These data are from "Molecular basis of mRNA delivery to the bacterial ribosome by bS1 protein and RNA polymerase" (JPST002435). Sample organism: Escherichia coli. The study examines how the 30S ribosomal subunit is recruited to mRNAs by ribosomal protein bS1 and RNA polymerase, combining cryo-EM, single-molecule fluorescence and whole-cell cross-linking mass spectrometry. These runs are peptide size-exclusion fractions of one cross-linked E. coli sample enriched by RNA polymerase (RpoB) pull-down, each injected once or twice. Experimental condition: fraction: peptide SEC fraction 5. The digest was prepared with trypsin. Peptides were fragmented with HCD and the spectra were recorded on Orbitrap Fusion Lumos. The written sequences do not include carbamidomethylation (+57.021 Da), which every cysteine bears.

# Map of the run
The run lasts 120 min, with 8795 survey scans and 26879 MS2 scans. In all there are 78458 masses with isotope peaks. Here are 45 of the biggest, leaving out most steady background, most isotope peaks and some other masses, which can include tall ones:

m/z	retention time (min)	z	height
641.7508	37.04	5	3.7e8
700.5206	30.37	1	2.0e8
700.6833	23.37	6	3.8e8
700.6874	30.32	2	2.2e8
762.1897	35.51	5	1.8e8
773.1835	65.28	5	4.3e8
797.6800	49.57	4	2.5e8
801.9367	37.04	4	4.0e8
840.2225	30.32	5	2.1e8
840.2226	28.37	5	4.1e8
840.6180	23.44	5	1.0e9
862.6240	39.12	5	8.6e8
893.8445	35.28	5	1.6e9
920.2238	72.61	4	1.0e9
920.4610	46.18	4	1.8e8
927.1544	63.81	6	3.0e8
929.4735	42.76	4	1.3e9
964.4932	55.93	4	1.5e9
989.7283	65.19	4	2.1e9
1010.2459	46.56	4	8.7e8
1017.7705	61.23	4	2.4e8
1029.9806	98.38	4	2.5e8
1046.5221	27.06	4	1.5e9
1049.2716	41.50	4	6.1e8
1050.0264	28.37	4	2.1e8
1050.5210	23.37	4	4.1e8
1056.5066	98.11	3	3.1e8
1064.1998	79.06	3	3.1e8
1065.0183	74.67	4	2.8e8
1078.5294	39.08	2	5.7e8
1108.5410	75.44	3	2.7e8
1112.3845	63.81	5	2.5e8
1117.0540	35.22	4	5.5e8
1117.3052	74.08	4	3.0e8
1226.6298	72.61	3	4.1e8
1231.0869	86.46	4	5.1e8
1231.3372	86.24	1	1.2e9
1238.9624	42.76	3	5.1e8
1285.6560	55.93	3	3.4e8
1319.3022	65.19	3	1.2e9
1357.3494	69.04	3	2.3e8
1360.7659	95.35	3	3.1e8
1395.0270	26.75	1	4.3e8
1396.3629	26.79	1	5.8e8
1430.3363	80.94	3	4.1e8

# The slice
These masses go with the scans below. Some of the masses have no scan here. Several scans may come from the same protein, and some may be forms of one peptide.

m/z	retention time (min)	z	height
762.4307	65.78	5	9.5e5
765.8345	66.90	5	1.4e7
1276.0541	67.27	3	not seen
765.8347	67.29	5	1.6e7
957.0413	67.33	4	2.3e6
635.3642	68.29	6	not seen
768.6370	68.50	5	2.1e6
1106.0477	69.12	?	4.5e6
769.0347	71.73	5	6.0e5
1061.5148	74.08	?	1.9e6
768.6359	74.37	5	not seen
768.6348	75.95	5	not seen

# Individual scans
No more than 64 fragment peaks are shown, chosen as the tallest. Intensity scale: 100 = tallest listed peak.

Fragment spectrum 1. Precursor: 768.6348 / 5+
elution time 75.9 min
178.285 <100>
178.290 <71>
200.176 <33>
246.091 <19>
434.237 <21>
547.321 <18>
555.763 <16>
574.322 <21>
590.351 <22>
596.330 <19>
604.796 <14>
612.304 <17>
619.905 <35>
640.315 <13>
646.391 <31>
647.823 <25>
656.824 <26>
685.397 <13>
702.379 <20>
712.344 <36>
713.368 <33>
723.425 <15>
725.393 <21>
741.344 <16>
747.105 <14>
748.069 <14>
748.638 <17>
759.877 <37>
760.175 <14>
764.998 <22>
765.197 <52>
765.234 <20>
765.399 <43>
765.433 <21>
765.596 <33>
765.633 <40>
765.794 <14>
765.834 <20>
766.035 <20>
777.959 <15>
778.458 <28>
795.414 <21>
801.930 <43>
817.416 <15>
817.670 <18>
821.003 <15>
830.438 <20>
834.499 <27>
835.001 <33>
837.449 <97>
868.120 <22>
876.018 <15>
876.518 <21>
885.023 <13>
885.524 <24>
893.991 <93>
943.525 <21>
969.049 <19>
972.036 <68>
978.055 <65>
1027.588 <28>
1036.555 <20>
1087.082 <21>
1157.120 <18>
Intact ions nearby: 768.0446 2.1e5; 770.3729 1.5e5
Ion assignments:
801.930,y_13(2+)
837.449,y_14(2+)
893.991,y_15(2+)
596.330,y_15(3+)
943.525,y_16(2+)
972.036,y_17(2+)
1036.555,y_18(2+)
1087.082,y_19(2+)
619.905,b_12(2+)
876.018,b_18-NH3(2+)
969.049,b_20-NH3(2+)
765.234,p-NH3(5+)
765.433,p-NH3(5+) M+1
765.633,p-NH3(5+) M+2
765.834,p-NH3(5+) M+3
876.518,b_18-NH3(2+) M+1
Possible identities:
1. GLAHPLKPVVLLGSNGLTEGVLAEIEQALEHHE(+14.02)LIK [doubtful]
2. GLAHPLKPVVLLGSNGLTEGVLAEIEQALE(+14.02)HHELIK [doubtful]
3. GLAHPLKPVVLLGSNGLTEGVLAE(+14.02)IEQALEHHELIK [doubtful]
4. GLAHPLKPVVLLGSNGLTEGVLAEIE(+14.02)QALEHHELIK [doubtful]
Positional isomers that this scan does not fully resolve.
Source protein: RNA-binding protein YhbY (yhbY, P0AGK6), if the peptide is right

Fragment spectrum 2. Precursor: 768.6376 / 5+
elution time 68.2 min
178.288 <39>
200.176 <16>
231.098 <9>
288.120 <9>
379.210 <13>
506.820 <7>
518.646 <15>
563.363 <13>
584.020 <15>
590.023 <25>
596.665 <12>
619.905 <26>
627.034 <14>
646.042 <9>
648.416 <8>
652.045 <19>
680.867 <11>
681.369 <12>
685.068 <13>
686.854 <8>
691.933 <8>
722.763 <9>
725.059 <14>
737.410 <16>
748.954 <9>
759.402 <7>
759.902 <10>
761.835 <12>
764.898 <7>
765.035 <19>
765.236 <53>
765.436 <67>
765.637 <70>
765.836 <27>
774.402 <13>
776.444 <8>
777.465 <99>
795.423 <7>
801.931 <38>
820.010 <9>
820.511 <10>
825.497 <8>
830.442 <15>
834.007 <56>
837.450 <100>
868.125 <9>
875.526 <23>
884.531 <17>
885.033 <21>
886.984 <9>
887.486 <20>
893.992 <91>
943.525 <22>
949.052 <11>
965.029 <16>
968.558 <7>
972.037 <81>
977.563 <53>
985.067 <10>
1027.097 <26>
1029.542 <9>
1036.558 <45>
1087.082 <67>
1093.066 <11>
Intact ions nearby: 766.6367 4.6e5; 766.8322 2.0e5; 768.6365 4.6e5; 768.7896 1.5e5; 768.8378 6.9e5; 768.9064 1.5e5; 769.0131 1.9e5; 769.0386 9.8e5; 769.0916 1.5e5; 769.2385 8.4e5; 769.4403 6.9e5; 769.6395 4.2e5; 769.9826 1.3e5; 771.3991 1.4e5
Ion assignments:
776.444,y_6
680.867,y_11(2+)
737.410,y_12(2+)
801.931,y_13(2+)
837.450,y_14(2+)
893.992,y_15(2+)
943.525,y_16(2+)
972.037,y_17(2+)
1036.558,y_18(2+)
1087.082,y_19(2+)
725.059,y_19(3+)
379.210,b_4
506.820,b_10(2+)
563.363,b_11(2+)
619.905,b_12(2+)
648.416,b_13(2+)
691.933,b_14(2+)
748.954,b_15(2+)
777.465,b_16(2+)
518.646,b_16(3+)
834.007,b_17(2+)
884.531,b_18(2+)
590.023,b_18(3+)
949.052,b_19(2+)
977.563,b_20(2+)
652.045,b_20(3+)
1027.097,b_21(2+)
685.068,b_21(3+)
722.763,b_22(3+)
825.497,b_17-NH3(2+)
875.526,b_18-H2O(2+)
968.558,b_20-H2O(2+)
765.035,p-H2O(5+)
765.236,p-NH3(5+)
231.098,internal TE
288.120,internal TEG
681.369,y_11(2+) M+1
765.436,p-NH3(5+) M+1
765.637,p-NH3(5+) M+2
765.836,p-NH3(5+) M+3
885.033,b_18(2+) M+1
Possible identities:
1. GLAHPLKPVVLLGSNGLTEGVLAEIE(+14.02)QALEHHELIK [tentative]
2. GLAHPLKPVVLLGSNGLTEGVLAEIEQALE(+14.02)HHELIK [doubtful]
Positional isomers that this scan does not fully resolve.
Source protein: RNA-binding protein YhbY (yhbY, P0AGK6), if the peptide is right

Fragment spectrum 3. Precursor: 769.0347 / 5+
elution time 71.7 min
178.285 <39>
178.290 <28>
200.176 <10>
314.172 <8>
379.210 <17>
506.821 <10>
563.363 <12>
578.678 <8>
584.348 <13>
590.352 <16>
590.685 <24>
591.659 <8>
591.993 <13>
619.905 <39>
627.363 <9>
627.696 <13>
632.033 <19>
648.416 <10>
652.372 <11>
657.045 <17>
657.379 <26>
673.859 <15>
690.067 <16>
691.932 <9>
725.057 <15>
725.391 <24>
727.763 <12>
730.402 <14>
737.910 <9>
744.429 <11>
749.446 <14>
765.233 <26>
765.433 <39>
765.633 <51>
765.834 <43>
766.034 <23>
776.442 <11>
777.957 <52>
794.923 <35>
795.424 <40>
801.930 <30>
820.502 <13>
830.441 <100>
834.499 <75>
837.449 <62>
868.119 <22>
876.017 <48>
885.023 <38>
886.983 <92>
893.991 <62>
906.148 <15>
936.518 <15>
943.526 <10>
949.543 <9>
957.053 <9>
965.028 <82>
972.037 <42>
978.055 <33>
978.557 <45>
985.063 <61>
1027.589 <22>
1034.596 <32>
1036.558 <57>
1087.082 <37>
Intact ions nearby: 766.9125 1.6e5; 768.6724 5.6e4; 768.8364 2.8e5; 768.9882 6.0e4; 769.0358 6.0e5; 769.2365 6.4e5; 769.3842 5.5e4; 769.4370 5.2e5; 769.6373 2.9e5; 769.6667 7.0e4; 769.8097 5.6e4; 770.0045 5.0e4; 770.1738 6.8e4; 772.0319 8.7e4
Ion assignments: no ion series assigned
Possible identities: no confident match

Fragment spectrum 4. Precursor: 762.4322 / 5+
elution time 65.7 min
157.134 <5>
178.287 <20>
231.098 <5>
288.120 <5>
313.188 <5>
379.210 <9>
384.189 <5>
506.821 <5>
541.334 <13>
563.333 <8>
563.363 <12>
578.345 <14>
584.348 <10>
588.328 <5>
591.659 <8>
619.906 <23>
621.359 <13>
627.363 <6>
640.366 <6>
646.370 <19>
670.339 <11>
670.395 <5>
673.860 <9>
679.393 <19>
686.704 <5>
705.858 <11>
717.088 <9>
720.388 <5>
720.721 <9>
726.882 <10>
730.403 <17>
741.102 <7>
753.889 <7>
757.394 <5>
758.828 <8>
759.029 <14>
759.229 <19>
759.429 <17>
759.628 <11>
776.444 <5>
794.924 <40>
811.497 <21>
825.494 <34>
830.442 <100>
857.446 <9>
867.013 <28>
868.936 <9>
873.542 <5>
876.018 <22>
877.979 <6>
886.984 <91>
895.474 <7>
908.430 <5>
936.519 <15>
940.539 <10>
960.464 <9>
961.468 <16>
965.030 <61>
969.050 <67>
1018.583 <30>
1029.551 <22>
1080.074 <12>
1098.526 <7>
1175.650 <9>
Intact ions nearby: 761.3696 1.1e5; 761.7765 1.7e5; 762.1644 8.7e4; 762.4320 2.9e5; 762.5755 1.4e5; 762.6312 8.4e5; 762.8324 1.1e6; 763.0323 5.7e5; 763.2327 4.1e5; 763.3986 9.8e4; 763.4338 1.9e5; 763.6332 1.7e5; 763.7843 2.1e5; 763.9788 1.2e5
Ion assignments:
776.444,y_6
673.860,y_11(2+)
730.403,y_12(2+)
794.924,y_13(2+)
830.442,y_14(2+)
886.984,y_15(2+)
591.659,y_15(3+)
936.519,y_16(2+)
965.030,y_17(2+)
1029.551,y_18(2+)
686.704,y_18(3+)
1080.074,y_19(2+)
720.388,y_19(3+)
857.446,y_24(3+)
379.210,b_4
506.821,b_10(2+)
563.363,b_11(2+)
619.906,b_12(2+)
825.494,b_17(2+)
876.018,b_18(2+)
584.348,b_18(3+)
940.539,b_19(2+)
627.363,b_19(3+)
969.050,b_20(2+)
646.370,b_20(3+)
679.393,b_21(3+)
717.088,b_22(3+)
877.979,y_15-H2O(2+)
867.013,b_18-H2O(2+)
758.828,p-H2O(5+)
759.029,p-NH3(5+)
231.098,internal TE
288.120,internal TEG
313.188,internal QAL
720.721,y_19(3+) M+1
759.229,p-NH3(5+) M+1
759.429,p-NH3(5+) M+2
759.628,p-NH3(5+) M+3
Possible identities:
1. GLAHPLKPVVLLGSN(-17.03)GLTEGVLAEIEQALEHHELIK [doubtful]
Source protein: RNA-binding protein YhbY (yhbY, P0AGK6), if the peptide is right

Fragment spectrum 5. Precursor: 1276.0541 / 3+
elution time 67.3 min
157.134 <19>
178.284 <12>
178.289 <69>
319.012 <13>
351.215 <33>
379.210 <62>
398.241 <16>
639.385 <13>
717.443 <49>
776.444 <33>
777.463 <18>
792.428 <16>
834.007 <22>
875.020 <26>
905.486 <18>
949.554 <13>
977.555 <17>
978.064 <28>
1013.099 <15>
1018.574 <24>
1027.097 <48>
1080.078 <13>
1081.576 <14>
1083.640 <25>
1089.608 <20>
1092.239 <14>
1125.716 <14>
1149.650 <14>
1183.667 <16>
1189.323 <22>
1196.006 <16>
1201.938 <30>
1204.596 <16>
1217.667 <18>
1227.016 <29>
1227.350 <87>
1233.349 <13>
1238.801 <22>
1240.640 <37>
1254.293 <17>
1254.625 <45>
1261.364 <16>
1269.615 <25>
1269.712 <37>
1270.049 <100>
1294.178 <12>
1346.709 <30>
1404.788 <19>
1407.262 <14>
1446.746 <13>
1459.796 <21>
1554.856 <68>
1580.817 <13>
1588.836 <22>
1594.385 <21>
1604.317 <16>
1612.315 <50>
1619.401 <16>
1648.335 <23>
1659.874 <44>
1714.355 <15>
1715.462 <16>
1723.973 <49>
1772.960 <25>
Ion assignments:
639.385,y_5
776.444,y_6
905.486,y_7
1018.574,y_8
1089.608,y_9
1217.667,y_10
1346.709,y_11
1459.796,y_12
1588.836,y_13
1659.874,y_14
1772.960,y_15
1080.078,y_19(2+)
1294.178,y_24(2+)
1407.262,y_26(2+)
1554.856,y_29(2+)
1723.973,y_32(2+)
379.210,b_4
717.443,b_7
1125.716,b_11
1238.801,b_12
777.463,b_16(2+)
834.007,b_17(2+)
977.555,b_20(2+)
1027.097,b_21(2+)
1083.640,b_22(2+)
1715.462,y_32-NH3(2+)
351.215,a_4
1269.712,p-H2O(3+)
1270.049,p-NH3(3+)
978.064,b_20(2+) M+1
Possible identities:
1. GLAHPLKPVVLLGSNGLTEGVLAEIEQALEHHELIK isolated at M+1 [confident]
Source protein: RNA-binding protein YhbY (yhbY, P0AGK6)

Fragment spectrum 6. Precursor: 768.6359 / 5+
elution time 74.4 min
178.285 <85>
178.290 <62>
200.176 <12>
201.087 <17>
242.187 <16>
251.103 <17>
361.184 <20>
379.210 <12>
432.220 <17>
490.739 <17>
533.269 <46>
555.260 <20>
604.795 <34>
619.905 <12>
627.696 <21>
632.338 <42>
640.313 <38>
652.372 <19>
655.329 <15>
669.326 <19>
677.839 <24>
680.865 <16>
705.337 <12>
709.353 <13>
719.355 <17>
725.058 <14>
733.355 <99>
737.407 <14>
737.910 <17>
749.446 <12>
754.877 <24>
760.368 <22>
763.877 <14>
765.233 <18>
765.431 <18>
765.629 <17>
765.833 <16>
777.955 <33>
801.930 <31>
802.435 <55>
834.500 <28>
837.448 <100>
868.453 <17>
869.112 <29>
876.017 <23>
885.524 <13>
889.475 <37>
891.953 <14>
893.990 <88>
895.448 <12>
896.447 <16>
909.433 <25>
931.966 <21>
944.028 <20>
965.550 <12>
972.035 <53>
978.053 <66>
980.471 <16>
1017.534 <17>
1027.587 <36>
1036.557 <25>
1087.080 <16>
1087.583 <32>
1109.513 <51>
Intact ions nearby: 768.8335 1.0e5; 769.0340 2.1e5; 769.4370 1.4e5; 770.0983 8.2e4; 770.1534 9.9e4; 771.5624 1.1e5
Ion assignments:
680.865,y_11(2+)
737.407,y_12(2+)
801.930,y_13(2+)
837.448,y_14(2+)
893.990,y_15(2+)
972.035,y_17(2+)
1036.557,y_18(2+)
1087.080,y_19(2+)
725.058,y_19(3+)
379.210,b_4
619.905,b_12(2+)
242.187,y_2-H2O
876.017,b_18-NH3(2+)
765.233,p-NH3(5+)
737.910,y_12(2+) M+1
765.431,p-NH3(5+) M+1
765.629,p-NH3(5+) M+2
765.833,p-NH3(5+) M+3
802.435,y_13(2+) M+1
1087.583,y_19(2+) M+1
Possible identities:
1. GLAHPLKPVVLLGSNGLTEGVLAEIEQALE(+14.02)HHELIK [doubtful]
2. GLAHPLKPVVLLGSNGLTEGVLAEIEQALEHHE(+14.02)LIK [doubtful]
3. GLAHPLKPVVLLGSNGLTEGVLAEIE(+14.02)QALEHHELIK [doubtful]
Positional isomers that this scan does not fully resolve.
Source protein: RNA-binding protein YhbY (yhbY, P0AGK6), if the peptide is right

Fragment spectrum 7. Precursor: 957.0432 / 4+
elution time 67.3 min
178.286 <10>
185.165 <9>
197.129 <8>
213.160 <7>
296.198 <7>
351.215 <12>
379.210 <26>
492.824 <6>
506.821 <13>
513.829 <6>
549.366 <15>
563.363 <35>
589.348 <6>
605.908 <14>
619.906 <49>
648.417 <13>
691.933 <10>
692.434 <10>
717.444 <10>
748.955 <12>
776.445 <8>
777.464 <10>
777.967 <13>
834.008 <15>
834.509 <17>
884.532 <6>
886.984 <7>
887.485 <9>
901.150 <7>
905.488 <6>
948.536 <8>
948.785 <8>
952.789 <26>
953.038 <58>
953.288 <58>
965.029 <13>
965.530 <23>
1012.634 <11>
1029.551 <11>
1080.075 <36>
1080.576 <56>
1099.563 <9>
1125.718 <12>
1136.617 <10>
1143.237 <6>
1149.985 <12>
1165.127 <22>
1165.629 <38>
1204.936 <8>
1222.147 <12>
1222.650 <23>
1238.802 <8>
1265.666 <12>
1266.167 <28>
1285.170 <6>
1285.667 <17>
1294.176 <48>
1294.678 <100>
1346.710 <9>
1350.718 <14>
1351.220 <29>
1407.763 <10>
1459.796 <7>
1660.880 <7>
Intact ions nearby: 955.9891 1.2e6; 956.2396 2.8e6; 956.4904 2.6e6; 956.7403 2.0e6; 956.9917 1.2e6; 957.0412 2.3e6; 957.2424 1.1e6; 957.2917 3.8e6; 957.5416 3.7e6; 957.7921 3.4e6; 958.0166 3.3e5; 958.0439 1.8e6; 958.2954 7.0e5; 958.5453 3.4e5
Ion assignments:
776.445,y_6
905.488,y_7
1346.710,y_11
1459.796,y_12
886.984,y_15(2+)
965.029,y_17(2+)
1029.551,y_18(2+)
1080.075,y_19(2+)
1136.617,y_20(2+)
1165.127,y_21(2+)
1222.147,y_22(2+)
1265.666,y_23(2+)
1294.176,y_24(2+)
1350.718,y_25(2+)
379.210,b_4
589.348,b_6
717.444,b_7
1012.634,b_10
506.821,b_10(2+)
1125.718,b_11
563.363,b_11(2+)
1238.802,b_12
619.906,b_12(2+)
648.417,b_13(2+)
691.933,b_14(2+)
748.955,b_15(2+)
777.464,b_16(2+)
834.008,b_17(2+)
884.532,b_18(2+)
887.485,y_7-H2O
1285.170,y_24-H2O(2+)
1285.667,y_24-NH3(2+)
351.215,a_4
952.789,p-NH3(4+)
185.165,internal VL-CO
197.129,internal PV
213.160,internal VL
296.198,internal PVV
692.434,b_14(2+) M+1
777.967,b_16(2+) M+1
834.509,b_17(2+) M+1
953.038,p-NH3(4+) M+1
953.288,p-NH3(4+) M+2
965.530,y_17(2+) M+1
1080.576,y_19(2+) M+1
1165.629,y_21(2+) M+1
1222.650,y_22(2+) M+1
1266.167,y_23(2+) M+1
1294.678,y_24(2+) M+1
1351.220,y_25(2+) M+1
Possible identities:
1. GLAHPLKPVVLLGSNGLTEGVLAEIEQALEHHELIK [confident]
Source protein: RNA-binding protein YhbY (yhbY, P0AGK6)

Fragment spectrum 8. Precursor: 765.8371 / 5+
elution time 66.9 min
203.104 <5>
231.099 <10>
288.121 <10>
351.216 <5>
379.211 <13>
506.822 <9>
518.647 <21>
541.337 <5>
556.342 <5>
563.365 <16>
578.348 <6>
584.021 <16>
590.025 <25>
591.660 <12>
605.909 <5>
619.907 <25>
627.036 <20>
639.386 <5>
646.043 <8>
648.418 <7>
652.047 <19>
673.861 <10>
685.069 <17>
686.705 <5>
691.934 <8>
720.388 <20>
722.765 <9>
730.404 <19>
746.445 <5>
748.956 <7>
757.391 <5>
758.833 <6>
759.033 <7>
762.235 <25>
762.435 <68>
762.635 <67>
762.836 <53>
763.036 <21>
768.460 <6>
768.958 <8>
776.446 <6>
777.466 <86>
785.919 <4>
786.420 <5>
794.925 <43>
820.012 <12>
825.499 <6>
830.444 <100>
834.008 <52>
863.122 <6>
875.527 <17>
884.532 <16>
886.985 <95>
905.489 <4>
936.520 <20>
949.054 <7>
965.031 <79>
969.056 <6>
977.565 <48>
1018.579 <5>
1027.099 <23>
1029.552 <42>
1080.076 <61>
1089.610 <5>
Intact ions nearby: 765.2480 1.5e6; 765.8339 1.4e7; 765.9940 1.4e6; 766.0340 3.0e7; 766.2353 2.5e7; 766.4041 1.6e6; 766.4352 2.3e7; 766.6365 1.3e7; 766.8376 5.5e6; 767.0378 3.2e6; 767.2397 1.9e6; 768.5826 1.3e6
Same neutral mass as scan 7, at another charge and at about the same time. Recurring here: scan 7's b_17(2+), b_18(2+), y_6, y_7, y_15(2+), y_17(2+), y_18(2+) and y_19(2+).
Ion assignments:
639.386,y_5
776.446,y_6
905.489,y_7
1018.579,y_8
1089.610,y_9
673.861,y_11(2+)
730.404,y_12(2+)
794.925,y_13(2+)
830.444,y_14(2+)
886.985,y_15(2+)
591.660,y_15(3+)
936.520,y_16(2+)
965.031,y_17(2+)
1029.552,y_18(2+)
686.705,y_18(3+)
1080.076,y_19(2+)
720.388,y_19(3+)
863.122,y_24(3+)
379.211,b_4
506.822,b_10(2+)
563.365,b_11(2+)
619.907,b_12(2+)
648.418,b_13(2+)
691.934,b_14(2+)
748.956,b_15(2+)
777.466,b_16(2+)
518.647,b_16(3+)
834.008,b_17(2+)
556.342,b_17(3+)
884.532,b_18(2+)
590.025,b_18(3+)
949.054,b_19(2+)
977.565,b_20(2+)
652.047,b_20(3+)
1027.099,b_21(2+)
685.069,b_21(3+)
722.765,b_22(3+)
746.445,b_23(3+)
785.919,y_13-H2O(2+)
768.460,b_16-H2O(2+)
768.958,b_16-NH3(2+)
825.499,b_17-NH3(2+)
875.527,b_18-H2O(2+)
969.056,b_20-NH3(2+)
351.216,a_4
762.235,p-H2O(5+)
762.435,p-NH3(5+)
203.104,internal TE-CO
231.099,internal TE
288.121,internal TEG
762.635,p-NH3(5+) M+1
762.836,p-NH3(5+) M+2
763.036,p-NH3(5+) M+3
786.420,y_13-H2O(2+) M+1
Possible identities:
1. GLAHPLKPVVLLGSNGLTEGVLAEIEQALEHHELIK [confident]
Source protein: RNA-binding protein YhbY (yhbY, P0AGK6)

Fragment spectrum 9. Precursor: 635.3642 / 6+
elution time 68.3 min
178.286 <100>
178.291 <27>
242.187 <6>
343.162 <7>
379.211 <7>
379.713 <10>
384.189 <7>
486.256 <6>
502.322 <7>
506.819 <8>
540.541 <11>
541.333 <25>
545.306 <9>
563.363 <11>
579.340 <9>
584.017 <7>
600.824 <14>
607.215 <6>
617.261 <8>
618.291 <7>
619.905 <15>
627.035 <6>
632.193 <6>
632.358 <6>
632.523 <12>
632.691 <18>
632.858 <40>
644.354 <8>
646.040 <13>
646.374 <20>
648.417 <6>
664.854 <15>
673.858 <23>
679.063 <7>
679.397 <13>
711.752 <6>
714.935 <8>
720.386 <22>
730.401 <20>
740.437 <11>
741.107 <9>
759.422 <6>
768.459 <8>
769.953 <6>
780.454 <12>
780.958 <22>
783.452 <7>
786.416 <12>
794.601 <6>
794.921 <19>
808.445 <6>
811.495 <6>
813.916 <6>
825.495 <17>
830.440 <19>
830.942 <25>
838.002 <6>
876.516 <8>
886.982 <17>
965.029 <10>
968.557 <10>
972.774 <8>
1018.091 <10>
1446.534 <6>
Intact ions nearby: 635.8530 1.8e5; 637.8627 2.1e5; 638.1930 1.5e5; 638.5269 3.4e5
Ion assignments:
502.322,y_4
545.306,y_9(2+)
673.858,y_11(2+)
730.401,y_12(2+)
794.921,y_13(2+)
830.440,y_14(2+)
886.982,y_15(2+)
965.029,y_17(2+)
720.386,y_19(3+)
379.211,b_4
506.819,b_10(2+)
563.363,b_11(2+)
619.905,b_12(2+)
648.417,b_13(2+)
768.459,b_16(2+)
584.017,b_18(3+)
627.035,b_19(3+)
968.557,b_20(2+)
646.040,b_20(3+)
1018.091,b_21(2+)
679.063,b_21(3+)
740.437,b_23(3+)
783.452,b_24(3+)
242.187,y_2-H2O
759.422,y_6-NH3
600.824,y_10-NH3(2+)
664.854,y_11-H2O(2+)
786.416,y_13-NH3(2+)
632.358,p-H2O(6+)
632.523,p-NH3(6+)
632.691,p-NH3(6+) M+1
632.858,p-NH3(6+) M+2
646.374,b_20(3+) M+1
679.397,b_21(3+) M+1
830.942,y_14(2+) M+1
Possible identities:
1. GLAHPLKPVVLLGS(-18.01)NGLTEGVLAEIEQALEHHELIK [doubtful]
2. GLAHPLKPVVLLGSNGLT(-18.01)EGVLAEIEQALEHHELIK [doubtful]
Positional isomers that this scan does not fully resolve.
Source protein: RNA-binding protein YhbY (yhbY, P0AGK6), if the peptide is right

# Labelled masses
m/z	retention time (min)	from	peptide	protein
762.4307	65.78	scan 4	GLAHPLKPVVLLGSN(-17.03)GLTEGVLAEIEQALEHHELIK (only a guess)	yhbY, if the peptide is right
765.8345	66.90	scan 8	GLAHPLKPVVLLGSNGLTEGVLAEIEQALEHHELIK	yhbY
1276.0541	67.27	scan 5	GLAHPLKPVVLLGSNGLTEGVLAEIEQALEHHELIK isolated at M+1	yhbY
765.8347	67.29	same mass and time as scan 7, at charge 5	GLAHPLKPVVLLGSNGLTEGVLAEIEQALEHHELIK	yhbY
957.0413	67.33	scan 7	GLAHPLKPVVLLGSNGLTEGVLAEIEQALEHHELIK	yhbY
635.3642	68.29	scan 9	GLAHPLKPVVLLGS(-18.01)NGLTEGVLAEIEQALEHHELIK (only a guess)	yhbY, if the peptide is right
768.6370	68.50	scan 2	GLAHPLKPVVLLGSNGLTEGVLAEIE(+14.02)QALEHHELIK (uncertain)	yhbY, if the peptide is right
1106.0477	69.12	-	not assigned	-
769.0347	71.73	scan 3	not assigned	-
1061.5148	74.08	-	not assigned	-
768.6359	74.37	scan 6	GLAHPLKPVVLLGSNGLTEGVLAEIEQALE(+14.02)HHELIK (only a guess)	yhbY, if the peptide is right
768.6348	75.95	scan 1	GLAHPLKPVVLLGSNGLTEGVLAEIEQALEHHE(+14.02)LIK (only a guess)	yhbY, if the peptide is right